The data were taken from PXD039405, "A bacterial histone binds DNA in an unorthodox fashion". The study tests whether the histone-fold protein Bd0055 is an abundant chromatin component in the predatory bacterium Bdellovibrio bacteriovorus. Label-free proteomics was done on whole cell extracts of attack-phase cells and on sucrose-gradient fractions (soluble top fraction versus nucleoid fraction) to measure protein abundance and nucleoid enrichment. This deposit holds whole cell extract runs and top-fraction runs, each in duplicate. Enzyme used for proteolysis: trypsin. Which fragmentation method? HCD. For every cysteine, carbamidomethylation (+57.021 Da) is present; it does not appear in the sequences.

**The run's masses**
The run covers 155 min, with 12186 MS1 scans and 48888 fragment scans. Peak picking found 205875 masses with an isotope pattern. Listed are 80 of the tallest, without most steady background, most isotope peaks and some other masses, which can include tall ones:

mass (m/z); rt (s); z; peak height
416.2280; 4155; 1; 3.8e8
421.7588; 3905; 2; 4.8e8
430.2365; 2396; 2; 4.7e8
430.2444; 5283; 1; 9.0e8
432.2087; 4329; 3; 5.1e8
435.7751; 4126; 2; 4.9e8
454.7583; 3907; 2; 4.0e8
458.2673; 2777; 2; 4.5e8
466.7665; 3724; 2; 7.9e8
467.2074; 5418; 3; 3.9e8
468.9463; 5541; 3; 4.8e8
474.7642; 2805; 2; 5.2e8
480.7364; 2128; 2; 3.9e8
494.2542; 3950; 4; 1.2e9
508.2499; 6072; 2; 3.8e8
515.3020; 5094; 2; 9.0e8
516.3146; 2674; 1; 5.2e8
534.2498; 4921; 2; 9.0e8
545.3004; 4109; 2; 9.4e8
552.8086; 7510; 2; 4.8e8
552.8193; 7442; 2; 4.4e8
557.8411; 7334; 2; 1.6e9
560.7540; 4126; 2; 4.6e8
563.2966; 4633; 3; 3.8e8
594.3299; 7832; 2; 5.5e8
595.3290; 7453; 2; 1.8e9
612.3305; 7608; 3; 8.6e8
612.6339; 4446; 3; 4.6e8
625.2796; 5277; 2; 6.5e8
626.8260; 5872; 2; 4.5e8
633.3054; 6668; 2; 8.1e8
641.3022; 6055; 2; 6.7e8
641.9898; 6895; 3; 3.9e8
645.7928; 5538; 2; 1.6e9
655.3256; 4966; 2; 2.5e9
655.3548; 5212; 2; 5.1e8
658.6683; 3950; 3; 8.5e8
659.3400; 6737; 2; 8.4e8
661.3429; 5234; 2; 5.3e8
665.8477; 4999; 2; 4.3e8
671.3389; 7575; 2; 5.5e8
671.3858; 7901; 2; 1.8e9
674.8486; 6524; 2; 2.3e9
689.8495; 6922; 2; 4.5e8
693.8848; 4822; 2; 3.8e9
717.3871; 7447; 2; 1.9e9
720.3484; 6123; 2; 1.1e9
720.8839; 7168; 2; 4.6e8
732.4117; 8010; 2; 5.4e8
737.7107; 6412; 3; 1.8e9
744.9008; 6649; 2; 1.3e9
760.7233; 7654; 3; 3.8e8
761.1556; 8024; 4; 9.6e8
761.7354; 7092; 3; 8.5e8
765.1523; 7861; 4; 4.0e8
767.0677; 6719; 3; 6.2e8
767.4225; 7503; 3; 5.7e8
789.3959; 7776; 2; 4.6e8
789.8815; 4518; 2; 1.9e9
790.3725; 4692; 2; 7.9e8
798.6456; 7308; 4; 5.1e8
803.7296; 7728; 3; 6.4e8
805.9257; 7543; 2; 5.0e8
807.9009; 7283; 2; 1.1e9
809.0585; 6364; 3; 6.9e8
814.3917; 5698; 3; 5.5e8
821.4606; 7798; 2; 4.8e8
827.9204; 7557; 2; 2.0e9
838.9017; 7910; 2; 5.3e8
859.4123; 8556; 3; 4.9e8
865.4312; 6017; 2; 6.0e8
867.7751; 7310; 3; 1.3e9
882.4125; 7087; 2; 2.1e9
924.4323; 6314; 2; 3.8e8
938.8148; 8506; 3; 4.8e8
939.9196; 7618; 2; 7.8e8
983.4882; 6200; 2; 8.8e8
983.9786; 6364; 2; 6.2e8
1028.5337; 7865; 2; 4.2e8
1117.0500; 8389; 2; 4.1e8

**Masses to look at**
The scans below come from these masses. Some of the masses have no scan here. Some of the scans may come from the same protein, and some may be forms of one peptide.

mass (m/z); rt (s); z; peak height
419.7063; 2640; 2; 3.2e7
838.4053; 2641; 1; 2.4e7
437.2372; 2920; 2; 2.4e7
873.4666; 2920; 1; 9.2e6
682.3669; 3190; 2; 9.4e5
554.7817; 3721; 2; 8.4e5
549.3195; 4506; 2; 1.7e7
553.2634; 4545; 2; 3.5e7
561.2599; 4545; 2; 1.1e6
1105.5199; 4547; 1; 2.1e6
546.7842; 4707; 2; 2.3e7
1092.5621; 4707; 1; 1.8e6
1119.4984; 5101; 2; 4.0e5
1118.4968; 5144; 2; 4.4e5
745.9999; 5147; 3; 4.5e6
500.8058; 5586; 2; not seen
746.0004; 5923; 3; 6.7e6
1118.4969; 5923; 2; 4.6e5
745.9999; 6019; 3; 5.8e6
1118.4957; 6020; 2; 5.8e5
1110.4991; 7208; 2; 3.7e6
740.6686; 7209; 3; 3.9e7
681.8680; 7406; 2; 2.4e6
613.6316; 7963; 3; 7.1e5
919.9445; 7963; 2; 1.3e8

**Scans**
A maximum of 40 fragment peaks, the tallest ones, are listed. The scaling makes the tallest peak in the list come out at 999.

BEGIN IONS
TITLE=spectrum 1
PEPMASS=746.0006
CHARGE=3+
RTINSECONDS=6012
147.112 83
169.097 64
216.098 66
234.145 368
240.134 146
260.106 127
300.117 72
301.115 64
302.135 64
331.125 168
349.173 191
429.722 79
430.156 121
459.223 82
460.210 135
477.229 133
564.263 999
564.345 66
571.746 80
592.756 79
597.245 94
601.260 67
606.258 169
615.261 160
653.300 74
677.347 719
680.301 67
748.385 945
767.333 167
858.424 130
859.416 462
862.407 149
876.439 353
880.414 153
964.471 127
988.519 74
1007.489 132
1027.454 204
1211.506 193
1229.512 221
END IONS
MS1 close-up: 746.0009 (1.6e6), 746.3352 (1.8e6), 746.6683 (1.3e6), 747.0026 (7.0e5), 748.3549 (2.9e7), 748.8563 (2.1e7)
Potential peptides: {"GDQEIHSLM[+15.9949]DSMQAISQDSK": "99%"}
Peaks accounted for: 147.112 is y(1), 216.098 is SQ internal, 234.145 is y(2), 260.106 is MQ internal, 301.115 is b(3), 331.125 is SQD internal, 349.173 is y(3), 429.722 is y(8)-H2O^2+, 430.156 is b(4), 459.223 is y(4)-H2O, 460.210 is y(4)-NH3, 477.229 is y(4), 564.263 is y(5), 571.746 is b(10)^2+, 606.258 is b(11)-H2O^2+, 615.261 is b(11)^2+, 677.347 is y(6), 680.301 is b(6), 748.385 is y(7), 767.333 is b(7), 858.424 is y(8)-H2O, 859.416 is y(8)-NH3, 862.407 is b(8)-H2O, 876.439 is y(8), 880.414 is b(8), 1007.489 is y(9), 1027.454 is b(9), 1211.506 is b(11)-H2O, 1229.512 is b(11)

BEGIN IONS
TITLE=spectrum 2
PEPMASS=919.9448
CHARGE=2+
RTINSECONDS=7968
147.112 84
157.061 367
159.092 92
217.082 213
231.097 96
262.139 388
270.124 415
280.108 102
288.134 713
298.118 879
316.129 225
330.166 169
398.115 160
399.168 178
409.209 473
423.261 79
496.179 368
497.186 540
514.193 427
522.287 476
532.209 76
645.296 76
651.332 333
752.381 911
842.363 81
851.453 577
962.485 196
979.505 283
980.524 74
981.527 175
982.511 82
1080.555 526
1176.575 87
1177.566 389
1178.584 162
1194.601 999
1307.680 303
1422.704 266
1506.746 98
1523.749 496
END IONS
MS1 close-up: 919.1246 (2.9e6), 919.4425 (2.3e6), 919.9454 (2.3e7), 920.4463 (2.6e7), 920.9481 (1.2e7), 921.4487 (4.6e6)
Potential peptides: {"EWTDLNTQVTELFDK": "99%"}
Peaks accounted for: 147.112 is y(1), 159.092 is W immonium, 217.082 is TD internal, 231.097 is TE internal, 262.139 is y(2), 288.134 is a(2), 298.118 is b(2)-H2O, 316.129 is b(2), 330.166 is TDL internal, 399.168 is b(3)-H2O, 409.209 is y(3), 514.193 is b(4)-H2O, 522.287 is y(4), 532.209 is b(4), 645.296 is b(5), 651.332 is y(5), 752.381 is y(6), 842.363 is b(7)-H2O, 851.453 is y(7), 962.485 is y(8)-NH3, 979.505 is y(8), 1080.555 is y(9), 1176.575 is y(10)-H2O, 1177.566 is y(10)-NH3, 1194.601 is y(10), 1307.680 is y(11), 1422.704 is y(12), 1506.746 is y(13)-NH3, 1523.749 is y(13)

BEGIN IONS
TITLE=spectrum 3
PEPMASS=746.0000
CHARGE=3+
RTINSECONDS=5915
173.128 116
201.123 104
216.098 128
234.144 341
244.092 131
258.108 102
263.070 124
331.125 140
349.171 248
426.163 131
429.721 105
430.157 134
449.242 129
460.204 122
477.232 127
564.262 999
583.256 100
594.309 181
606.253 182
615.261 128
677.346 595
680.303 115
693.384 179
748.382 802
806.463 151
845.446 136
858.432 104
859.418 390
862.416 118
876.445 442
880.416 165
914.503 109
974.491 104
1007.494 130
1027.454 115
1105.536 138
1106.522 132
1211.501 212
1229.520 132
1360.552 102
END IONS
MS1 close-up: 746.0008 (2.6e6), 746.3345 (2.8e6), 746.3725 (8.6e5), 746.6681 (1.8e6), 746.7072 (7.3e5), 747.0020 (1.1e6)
Same precursor as scan 1, but 2 min earlier. The peaks in common include scan 1's y(2), y(3), y(4), y(5), y(6), y(7), y(8) and y(9).
Potential peptides: {"GDQEIHSLM[+15.9949]DSMQAISQDSK": "99%"}
Peaks accounted for: 173.128 is SL-CO internal, 201.123 is SL internal, 216.098 is SQ internal, 234.144 is y(2), 244.092 is DQ internal, 258.108 is QE internal, 263.070 is M[+15.9949]D internal, 331.125 is SQD internal, 349.171 is y(3), 429.721 is y(8)-H2O^2+, 430.157 is b(4), 460.204 is y(4)-NH3, 477.232 is y(4), 564.262 is y(5), 606.253 is b(11)-H2O^2+, 615.261 is b(11)^2+, 677.346 is y(6), 680.303 is b(6), 748.382 is y(7), 858.432 is y(8)-H2O, 859.418 is y(8)-NH3, 862.416 is b(8)-H2O, 876.445 is y(8), 880.416 is b(8), 1007.494 is y(9), 1027.454 is b(9), 1211.501 is b(11)-H2O, 1229.520 is b(11), 1360.552 is b(12)

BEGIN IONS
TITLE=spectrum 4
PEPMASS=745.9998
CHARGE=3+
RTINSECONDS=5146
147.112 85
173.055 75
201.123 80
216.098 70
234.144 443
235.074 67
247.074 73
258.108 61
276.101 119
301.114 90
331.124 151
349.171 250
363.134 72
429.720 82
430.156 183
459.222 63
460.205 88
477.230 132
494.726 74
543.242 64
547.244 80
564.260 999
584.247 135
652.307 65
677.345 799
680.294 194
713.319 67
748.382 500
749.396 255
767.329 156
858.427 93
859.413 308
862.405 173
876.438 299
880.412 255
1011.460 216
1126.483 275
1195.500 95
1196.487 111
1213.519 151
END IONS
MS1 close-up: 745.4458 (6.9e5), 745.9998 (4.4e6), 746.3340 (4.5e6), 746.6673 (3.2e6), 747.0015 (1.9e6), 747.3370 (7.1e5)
The same precursor as scan 3, but 13 min earlier. A modification may sit on another residue here, which would move the fragments between the two sites. Shared peaks include that scan's b(8), y(2), y(3), y(4), y(5), y(6), y(7) and y(8).
Potential peptides: {"GDQEIHSLMDSM[+15.9949]QAISQDSK": "99%"}
Peaks accounted for: 147.112 is y(1), 173.055 is b(2), 201.123 is SL internal, 216.098 is SQ internal, 234.144 is y(2), 235.074 is SM[+15.9949] internal, 247.074 is MD internal, 258.108 is QE internal, 276.101 is M[+15.9949]Q internal, 301.114 is b(3), 331.124 is SQD internal, 349.171 is y(3), 363.134 is SM[+15.9949]Q internal, 429.720 is y(8)-H2O^2+, 430.156 is b(4), 459.222 is y(4)-H2O, 460.205 is y(4)-NH3, 477.230 is y(4), 543.242 is b(5), 564.260 is y(5), 652.307 is a(6), 677.345 is y(6), 680.294 is b(6), 748.382 is y(7), 767.329 is b(7), 858.427 is y(8)-H2O, 859.413 is y(8)-NH3, 862.405 is b(8)-H2O, 876.438 is y(8), 880.412 is b(8), 1011.460 is b(9), 1126.483 is b(10), 1195.500 is b(11)-H2O, 1196.487 is b(11)-NH3, 1213.519 is b(11)

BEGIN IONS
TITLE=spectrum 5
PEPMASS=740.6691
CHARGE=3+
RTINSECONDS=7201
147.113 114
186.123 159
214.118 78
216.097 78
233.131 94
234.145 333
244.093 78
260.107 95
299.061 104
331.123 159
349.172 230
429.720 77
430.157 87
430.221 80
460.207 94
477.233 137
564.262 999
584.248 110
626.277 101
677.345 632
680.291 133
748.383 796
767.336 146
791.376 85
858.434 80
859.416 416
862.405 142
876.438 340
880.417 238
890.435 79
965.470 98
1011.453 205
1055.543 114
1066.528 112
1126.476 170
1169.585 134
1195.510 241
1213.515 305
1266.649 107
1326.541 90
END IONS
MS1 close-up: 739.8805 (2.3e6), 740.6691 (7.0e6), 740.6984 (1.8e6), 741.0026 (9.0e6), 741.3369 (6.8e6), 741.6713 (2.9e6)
Compared with scan 4, the neutral mass is about 15.99 Da lighter. Recurring here: scan 4's y(1), y(2), y(3), y(4), y(5), y(6), y(7) and y(8).
Potential peptides: {"GDQEIHSLMDSMQAISQDSK": "99%"}
Peaks accounted for: 147.113 is y(1), 216.097 is SQ internal, 234.145 is y(2), 244.093 is DQ internal, 260.107 is MQ internal, 331.123 is SQD internal, 349.172 is y(3), 429.720 is y(8)-H2O^2+, 430.157 is b(4), 430.221 is y(8)-H2O^2+ 13C, 460.207 is y(4)-NH3, 477.233 is y(4), 564.262 is y(5), 677.345 is y(6), 748.383 is y(7), 767.336 is b(7), 858.434 is y(8)-H2O, 859.416 is y(8)-NH3, 862.405 is b(8)-H2O, 876.438 is y(8), 880.417 is b(8), 1011.453 is b(9), 1126.476 is b(10), 1195.510 is b(11)-H2O, 1213.515 is b(11), 1326.541 is b(12)-H2O

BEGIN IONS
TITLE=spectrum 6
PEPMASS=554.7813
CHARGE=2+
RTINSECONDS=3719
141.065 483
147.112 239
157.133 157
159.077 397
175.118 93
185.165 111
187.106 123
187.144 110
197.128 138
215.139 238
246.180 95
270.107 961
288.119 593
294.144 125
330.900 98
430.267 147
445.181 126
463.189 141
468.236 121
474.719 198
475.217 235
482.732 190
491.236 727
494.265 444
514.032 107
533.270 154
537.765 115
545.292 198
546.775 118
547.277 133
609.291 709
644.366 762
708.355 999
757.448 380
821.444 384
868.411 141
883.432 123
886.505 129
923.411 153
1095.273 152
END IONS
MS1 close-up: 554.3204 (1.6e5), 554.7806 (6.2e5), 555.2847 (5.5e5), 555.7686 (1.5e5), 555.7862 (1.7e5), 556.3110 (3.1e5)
Potential peptides: {"GTEIVDTM[+15.9949]VK": "99%"}
Peaks accounted for: 141.065 is b(2)-H2O, 147.112 is y(1), 159.077 is b(2), 246.180 is y(2), 270.107 is b(3)-H2O, 288.119 is b(3), 430.267 is y(4)-CH4SO, 463.189 is VDTM[+15.9949] internal, 494.265 is y(4), 545.292 is y(5)-CH4SO, 609.291 is y(5), 644.366 is y(6)-CH4SO, 708.355 is y(6), 757.448 is y(7)-CH4SO, 821.444 is y(7)

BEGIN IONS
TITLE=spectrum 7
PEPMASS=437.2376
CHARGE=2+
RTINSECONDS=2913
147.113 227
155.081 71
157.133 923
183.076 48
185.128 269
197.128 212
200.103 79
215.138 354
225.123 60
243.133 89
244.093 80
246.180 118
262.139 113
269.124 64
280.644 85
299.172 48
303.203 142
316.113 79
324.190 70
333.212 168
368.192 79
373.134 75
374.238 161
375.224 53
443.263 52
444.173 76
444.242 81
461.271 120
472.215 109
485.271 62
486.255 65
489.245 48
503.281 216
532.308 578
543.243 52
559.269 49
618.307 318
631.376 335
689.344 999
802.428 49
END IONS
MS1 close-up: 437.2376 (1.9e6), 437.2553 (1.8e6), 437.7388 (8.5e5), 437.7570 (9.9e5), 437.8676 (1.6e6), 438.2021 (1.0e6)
Potential peptides: {"ALADEAGVK": "99%"}
Peaks accounted for: 147.113 is y(1), 157.133 is a(2), 185.128 is b(2), 246.180 is y(2), 303.203 is y(3), 316.113 is ADE internal, 373.134 is DEAG internal, 374.238 is y(4), 485.271 is y(5)-H2O, 486.255 is y(5)-NH3, 503.281 is y(5), 618.307 is y(6), 689.344 is y(7), 802.428 is y(8)

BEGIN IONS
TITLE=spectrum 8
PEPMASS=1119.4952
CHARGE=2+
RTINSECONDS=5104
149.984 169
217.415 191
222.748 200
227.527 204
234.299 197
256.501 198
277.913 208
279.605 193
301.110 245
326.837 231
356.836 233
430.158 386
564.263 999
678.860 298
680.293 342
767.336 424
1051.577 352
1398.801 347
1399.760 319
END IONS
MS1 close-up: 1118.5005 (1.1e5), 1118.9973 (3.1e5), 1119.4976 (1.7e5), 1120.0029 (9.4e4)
Potential peptides: {"GDQEIHSLM[+15.9949]DSMQAISQDSK with an M+2 precursor": "45%", "GDQEIHSLMDSM[+15.9949]QAISQDSK with an M+2 precursor": "35%"}
Localization is not certain.
Fragments explained for the leading candidate: 301.110 is b(3), 430.158 is b(4), 564.263 is y(5), 680.293 is b(6), 767.336 is b(7)

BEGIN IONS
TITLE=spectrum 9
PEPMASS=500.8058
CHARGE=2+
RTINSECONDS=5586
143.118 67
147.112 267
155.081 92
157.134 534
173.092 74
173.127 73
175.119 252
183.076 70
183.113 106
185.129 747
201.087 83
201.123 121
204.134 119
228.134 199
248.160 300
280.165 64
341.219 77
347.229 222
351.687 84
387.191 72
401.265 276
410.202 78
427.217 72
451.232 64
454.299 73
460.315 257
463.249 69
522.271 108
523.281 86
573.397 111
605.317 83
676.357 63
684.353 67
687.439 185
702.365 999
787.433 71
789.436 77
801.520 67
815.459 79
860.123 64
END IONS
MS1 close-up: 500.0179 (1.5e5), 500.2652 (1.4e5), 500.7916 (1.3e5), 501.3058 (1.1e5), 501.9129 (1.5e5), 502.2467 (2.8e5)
Potential peptides: {"EALNILVTK": "99%"}
Peaks accounted for: 147.112 is y(1), 173.092 is a(2), 183.076 is b(2)-H2O, 201.087 is b(2), 248.160 is y(2), 341.219 is LNI internal, 347.229 is y(3), 410.202 is b(4)-H2O, 454.299 is LNIL internal, 460.315 is y(4), 573.397 is y(5), 687.439 is y(6)

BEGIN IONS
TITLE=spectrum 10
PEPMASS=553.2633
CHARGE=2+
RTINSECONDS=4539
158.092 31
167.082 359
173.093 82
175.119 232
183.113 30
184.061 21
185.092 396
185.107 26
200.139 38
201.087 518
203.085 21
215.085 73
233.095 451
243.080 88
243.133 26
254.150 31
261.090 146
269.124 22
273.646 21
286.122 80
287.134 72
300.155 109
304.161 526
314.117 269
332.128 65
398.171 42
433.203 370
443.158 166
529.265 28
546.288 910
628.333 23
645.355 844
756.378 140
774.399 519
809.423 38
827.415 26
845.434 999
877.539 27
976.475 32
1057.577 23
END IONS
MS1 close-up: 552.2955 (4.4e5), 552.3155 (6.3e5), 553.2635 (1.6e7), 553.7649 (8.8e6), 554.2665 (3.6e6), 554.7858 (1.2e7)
Potential peptides: {"EMAEVLEER": "99%"}
Peaks accounted for: 158.092 is y(1)-NH3, 173.093 is AE-CO internal, 175.119 is y(1), 201.087 is AE internal, 203.085 is MA internal, 233.095 is a(2), 243.080 is b(2)-H2O, 243.133 is LE internal, 261.090 is b(2), 273.646 is y(4)^2+, 287.134 is y(2)-NH3, 300.155 is AEV internal, 304.161 is y(2), 314.117 is b(3)-H2O, 332.128 is b(3), 433.203 is y(3), 443.158 is b(4)-H2O, 529.265 is y(4)-NH3, 546.288 is y(4), 628.333 is y(5)-NH3, 645.355 is y(5), 774.399 is y(6), 845.434 is y(7), 976.475 is y(8)

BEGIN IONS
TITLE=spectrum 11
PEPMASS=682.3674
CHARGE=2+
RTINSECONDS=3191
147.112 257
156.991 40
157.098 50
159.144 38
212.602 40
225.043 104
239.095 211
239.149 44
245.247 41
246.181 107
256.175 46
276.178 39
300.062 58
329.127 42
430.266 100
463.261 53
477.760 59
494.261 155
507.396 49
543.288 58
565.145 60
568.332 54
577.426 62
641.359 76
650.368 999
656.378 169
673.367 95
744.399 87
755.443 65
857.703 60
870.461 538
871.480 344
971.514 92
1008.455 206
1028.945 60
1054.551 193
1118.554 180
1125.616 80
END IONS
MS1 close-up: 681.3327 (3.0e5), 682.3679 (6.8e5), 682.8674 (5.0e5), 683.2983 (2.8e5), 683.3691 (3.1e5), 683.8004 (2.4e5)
Relative to scan 6, this peptide measures about 255.17 Da heavier. Shared peaks include that scan's y(1), y(2) and y(4). Shifted by that mass: scan 6's b(3) to 543.288 (b(5) here).
Potential peptides: {"VRGTEIVDTM[+15.9949]VK": "99%"}
Peaks accounted for: 147.112 is y(1), 239.149 is b(2)-NH3, 246.181 is y(2), 256.175 is b(2), 430.266 is y(4)-CH4SO, 494.261 is y(4), 543.288 is b(5), 650.368 is precursor-CH4SO^2+, 656.378 is b(6), 673.367 is precursor-H2O^2+, 755.443 is b(7), 870.461 is b(8), 971.514 is b(9), 1054.551 is b(10)-CH4SO, 1118.554 is b(10)

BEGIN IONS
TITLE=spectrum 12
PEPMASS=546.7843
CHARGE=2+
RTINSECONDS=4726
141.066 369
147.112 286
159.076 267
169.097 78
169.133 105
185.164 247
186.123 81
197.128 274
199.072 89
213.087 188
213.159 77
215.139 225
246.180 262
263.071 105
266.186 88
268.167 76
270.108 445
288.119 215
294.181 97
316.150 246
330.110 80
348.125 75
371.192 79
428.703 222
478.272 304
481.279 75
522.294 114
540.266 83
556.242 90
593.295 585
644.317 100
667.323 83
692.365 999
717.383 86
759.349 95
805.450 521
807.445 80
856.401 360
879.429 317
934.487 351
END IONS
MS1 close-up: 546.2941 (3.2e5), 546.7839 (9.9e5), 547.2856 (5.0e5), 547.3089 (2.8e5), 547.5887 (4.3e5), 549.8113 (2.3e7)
Relative to scan 6, the neutral mass is about 15.99 Da lighter. Recurring here: that scan's b(2), b(3), y(1) and y(2). Moved by the same mass: scan 6's y(4) to 478.272, y(5) to 593.295, y(6) to 692.365, y(7) to 805.450.
Potential peptides: {"GTEIVDTMVK": "99%"}
Peaks accounted for: 141.066 is b(2)-H2O, 147.112 is y(1), 159.076 is b(2), 185.164 is IV-CO internal, 213.159 is IV internal, 246.180 is y(2), 270.108 is b(3)-H2O, 288.119 is b(3), 316.150 is VDT internal, 478.272 is y(4), 593.295 is y(5), 692.365 is y(6), 805.450 is y(7), 934.487 is y(8)

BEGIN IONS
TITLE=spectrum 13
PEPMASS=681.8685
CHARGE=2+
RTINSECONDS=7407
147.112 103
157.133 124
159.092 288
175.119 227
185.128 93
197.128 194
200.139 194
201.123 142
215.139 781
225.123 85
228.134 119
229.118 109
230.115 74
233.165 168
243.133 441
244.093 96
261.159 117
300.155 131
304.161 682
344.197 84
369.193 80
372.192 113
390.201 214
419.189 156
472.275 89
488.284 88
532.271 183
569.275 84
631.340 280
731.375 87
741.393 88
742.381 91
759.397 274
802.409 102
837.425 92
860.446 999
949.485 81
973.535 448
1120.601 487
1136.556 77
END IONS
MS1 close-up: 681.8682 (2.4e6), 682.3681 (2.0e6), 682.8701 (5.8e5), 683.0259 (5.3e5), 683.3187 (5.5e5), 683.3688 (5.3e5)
Potential peptides: {"EIFLTQVIN[+0.9840]ER": "99%"}
Peaks accounted for: 175.119 is y(1), 200.139 is QV-CO internal, 201.123 is IN[+0.9840]-CO internal, 215.139 is a(2), 225.123 is b(2)-H2O, 228.134 is QV internal, 229.118 is IN[+0.9840] internal, 230.115 is TQ internal, 233.165 is IF-CO internal, 243.133 is b(2), 261.159 is IF internal, 304.161 is y(2), 372.192 is b(3)-H2O, 390.201 is b(3), 419.189 is y(3), 532.271 is y(4), 631.340 is y(5), 741.393 is y(6)-H2O, 759.397 is y(6), 860.446 is y(7), 973.535 is y(8), 1120.601 is y(9)

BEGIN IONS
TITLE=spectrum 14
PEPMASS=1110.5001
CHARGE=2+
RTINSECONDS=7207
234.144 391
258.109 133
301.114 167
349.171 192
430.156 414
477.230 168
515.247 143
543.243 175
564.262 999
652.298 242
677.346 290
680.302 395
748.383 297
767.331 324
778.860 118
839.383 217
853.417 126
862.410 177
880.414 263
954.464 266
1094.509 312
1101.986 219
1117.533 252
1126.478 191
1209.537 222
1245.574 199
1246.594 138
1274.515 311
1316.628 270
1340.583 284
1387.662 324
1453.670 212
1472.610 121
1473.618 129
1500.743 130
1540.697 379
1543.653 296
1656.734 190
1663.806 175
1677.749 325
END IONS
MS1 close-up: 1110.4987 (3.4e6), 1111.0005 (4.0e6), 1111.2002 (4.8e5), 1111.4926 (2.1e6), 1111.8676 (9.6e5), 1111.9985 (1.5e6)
Same neutral mass as scan 5, in a different charge state and at about the same time. Shared peaks include scan 5's b(8), b(10), y(2), y(3), y(4), y(5), y(6) and y(7).
Potential peptides: {"GDQEIHSLMDSMQAISQDSK": "99%"}
Peaks accounted for: 234.144 is y(2), 258.109 is QE internal, 301.114 is b(3), 349.171 is y(3), 430.156 is b(4), 477.230 is y(4), 515.247 is a(5), 543.243 is b(5), 564.262 is y(5), 677.346 is y(6), 680.302 is b(6), 748.383 is y(7), 767.331 is b(7), 839.383 is y(15)^2+, 862.410 is b(8)-H2O, 880.414 is b(8), 1094.509 is y(10), 1101.986 is precursor-NH3^2+, 1126.478 is b(10), 1209.537 is y(11), 1340.583 is y(12), 1453.670 is y(13), 1472.610 is b(13), 1473.618 is b(13) 13C, 1540.697 is y(14), 1543.653 is b(14), 1656.734 is b(15), 1677.749 is y(15)

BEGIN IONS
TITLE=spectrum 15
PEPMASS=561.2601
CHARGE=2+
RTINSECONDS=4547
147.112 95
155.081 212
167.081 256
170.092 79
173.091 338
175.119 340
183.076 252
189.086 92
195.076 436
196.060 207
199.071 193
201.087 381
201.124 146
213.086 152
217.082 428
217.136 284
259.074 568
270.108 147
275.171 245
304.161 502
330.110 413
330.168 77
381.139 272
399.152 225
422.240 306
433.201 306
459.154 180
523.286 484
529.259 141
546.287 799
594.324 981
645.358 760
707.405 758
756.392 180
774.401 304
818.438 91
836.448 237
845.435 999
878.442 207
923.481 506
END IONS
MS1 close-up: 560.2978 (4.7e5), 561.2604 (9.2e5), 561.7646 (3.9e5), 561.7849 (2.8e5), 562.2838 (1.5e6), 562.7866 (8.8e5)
Relative to scan 10, the neutral mass is about 15.99 Da heavier. Shared peaks include that scan's y(1), y(2), y(3), y(4), y(5), y(6) and y(7).
Potential peptides: {"EM[+15.9949]AEVLEER": "99%"}
Peaks accounted for: 173.091 is AE-CO internal, 175.119 is y(1), 183.076 is AE-H2O internal, 201.087 is AE internal, 213.086 is b(2)-CH4SO, 259.074 is b(2)-H2O, 304.161 is y(2), 330.110 is b(3)-H2O, 433.201 is y(3), 459.154 is b(4)-H2O, 529.259 is y(4)-NH3, 546.287 is y(4), 645.358 is y(5), 756.392 is y(6)-H2O, 774.401 is y(6), 845.435 is y(7)

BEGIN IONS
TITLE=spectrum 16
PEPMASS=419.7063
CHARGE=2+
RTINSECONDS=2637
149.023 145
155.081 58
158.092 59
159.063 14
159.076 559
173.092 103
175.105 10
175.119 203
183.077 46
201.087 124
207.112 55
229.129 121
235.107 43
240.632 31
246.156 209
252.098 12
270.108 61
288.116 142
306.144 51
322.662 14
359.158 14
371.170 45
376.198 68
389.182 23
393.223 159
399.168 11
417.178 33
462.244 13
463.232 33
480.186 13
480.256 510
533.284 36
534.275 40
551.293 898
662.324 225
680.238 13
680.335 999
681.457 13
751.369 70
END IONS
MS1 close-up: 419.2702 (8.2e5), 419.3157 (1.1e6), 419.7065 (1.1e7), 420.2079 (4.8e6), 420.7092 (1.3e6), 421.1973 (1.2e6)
Potential peptides: {"SAEASFAR": "99%"}
Peaks accounted for: 158.092 is y(1)-NH3, 159.076 is b(2), 173.092 is AE-CO internal, 175.119 is y(1), 183.077 is AE-H2O internal, 201.087 is AE internal, 207.112 is SF-CO internal, 229.129 is y(2)-NH3, 235.107 is SF internal, 240.632 is y(4)^2+, 246.156 is y(2), 270.108 is b(3)-H2O, 288.116 is b(3), 306.144 is ASF internal, 359.158 is b(4), 393.223 is y(3), 462.244 is y(4)-H2O, 463.232 is y(4)-NH3, 480.256 is y(4), 533.284 is y(5)-H2O, 551.293 is y(5), 662.324 is y(6)-H2O, 680.335 is y(6), 751.369 is y(7)

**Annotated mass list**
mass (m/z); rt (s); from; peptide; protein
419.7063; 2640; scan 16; SAEASFAR; Putative methyl accepting chemotaxis protein (Q6MNB9)
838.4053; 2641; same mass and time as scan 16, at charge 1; SAEASFAR; Putative methyl accepting chemotaxis protein (Q6MNB9)
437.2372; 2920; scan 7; ALADEAGVK; Putative methyl accepting chemotaxis protein (Q6MNB9)
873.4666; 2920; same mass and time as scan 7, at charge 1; ALADEAGVK; Putative methyl accepting chemotaxis protein (Q6MNB9)
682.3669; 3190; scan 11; VRGTEIVDTM[+15.9949]VK; Putative methyl accepting chemotaxis protein (Q6MNB9)
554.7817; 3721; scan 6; GTEIVDTM[+15.9949]VK; Putative methyl accepting chemotaxis protein (Q6MNB9)
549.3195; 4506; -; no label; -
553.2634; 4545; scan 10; EMAEVLEER; Putative methyl accepting chemotaxis protein (Q6MNB9)
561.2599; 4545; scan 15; EM[+15.9949]AEVLEER; Putative methyl accepting chemotaxis protein (Q6MNB9)
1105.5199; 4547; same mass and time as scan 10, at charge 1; EMAEVLEER; Putative methyl accepting chemotaxis protein (Q6MNB9)
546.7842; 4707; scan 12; GTEIVDTMVK; Putative methyl accepting chemotaxis protein (Q6MNB9)
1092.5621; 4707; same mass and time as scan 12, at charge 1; GTEIVDTMVK; Putative methyl accepting chemotaxis protein (Q6MNB9)
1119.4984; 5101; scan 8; GDQEIHSLM[+15.9949]DSMQAISQDSK with an M+2 precursor (only a guess); Putative methyl accepting chemotaxis protein (Q6MNB9), if the peptide is right
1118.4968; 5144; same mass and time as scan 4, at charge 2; GDQEIHSLMDSM[+15.9949]QAISQDSK; Putative methyl accepting chemotaxis protein (Q6MNB9)
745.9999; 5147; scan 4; GDQEIHSLMDSM[+15.9949]QAISQDSK; Putative methyl accepting chemotaxis protein (Q6MNB9)
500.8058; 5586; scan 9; EALNILVTK; Putative methyl accepting chemotaxis protein (Q6MNB9)
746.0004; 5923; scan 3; GDQEIHSLM[+15.9949]DSMQAISQDSK; Putative methyl accepting chemotaxis protein (Q6MNB9)
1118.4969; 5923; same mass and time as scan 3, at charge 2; GDQEIHSLM[+15.9949]DSMQAISQDSK; Putative methyl accepting chemotaxis protein (Q6MNB9)
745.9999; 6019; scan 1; GDQEIHSLM[+15.9949]DSMQAISQDSK; Putative methyl accepting chemotaxis protein (Q6MNB9)
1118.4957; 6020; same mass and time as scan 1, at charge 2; GDQEIHSLM[+15.9949]DSMQAISQDSK; Putative methyl accepting chemotaxis protein (Q6MNB9)
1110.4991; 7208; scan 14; GDQEIHSLMDSMQAISQDSK; Putative methyl accepting chemotaxis protein (Q6MNB9)
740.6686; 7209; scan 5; GDQEIHSLMDSMQAISQDSK; Putative methyl accepting chemotaxis protein (Q6MNB9)
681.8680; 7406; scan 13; EIFLTQVIN[+0.9840]ER; Putative methyl accepting chemotaxis protein (Q6MNB9)
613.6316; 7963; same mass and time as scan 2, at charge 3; EWTDLNTQVTELFDK; Putative methyl accepting chemotaxis protein (Q6MNB9)
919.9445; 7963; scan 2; EWTDLNTQVTELFDK; Putative methyl accepting chemotaxis protein (Q6MNB9)

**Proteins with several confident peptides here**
- Scans 1, 2, 3, 4, 5, 6, 7, 9, 10, 11, 12, 13, 14, 15 and 16: 9 peptides of Putative methyl accepting chemotaxis protein (Bd1340, Q6MNB9). These scans cover residues 58-68, 93-101, 103-111, 122-136, 141-149, 155-166, 178-185 and 293-312 of its 531 residues. Scan 8 may belong here too.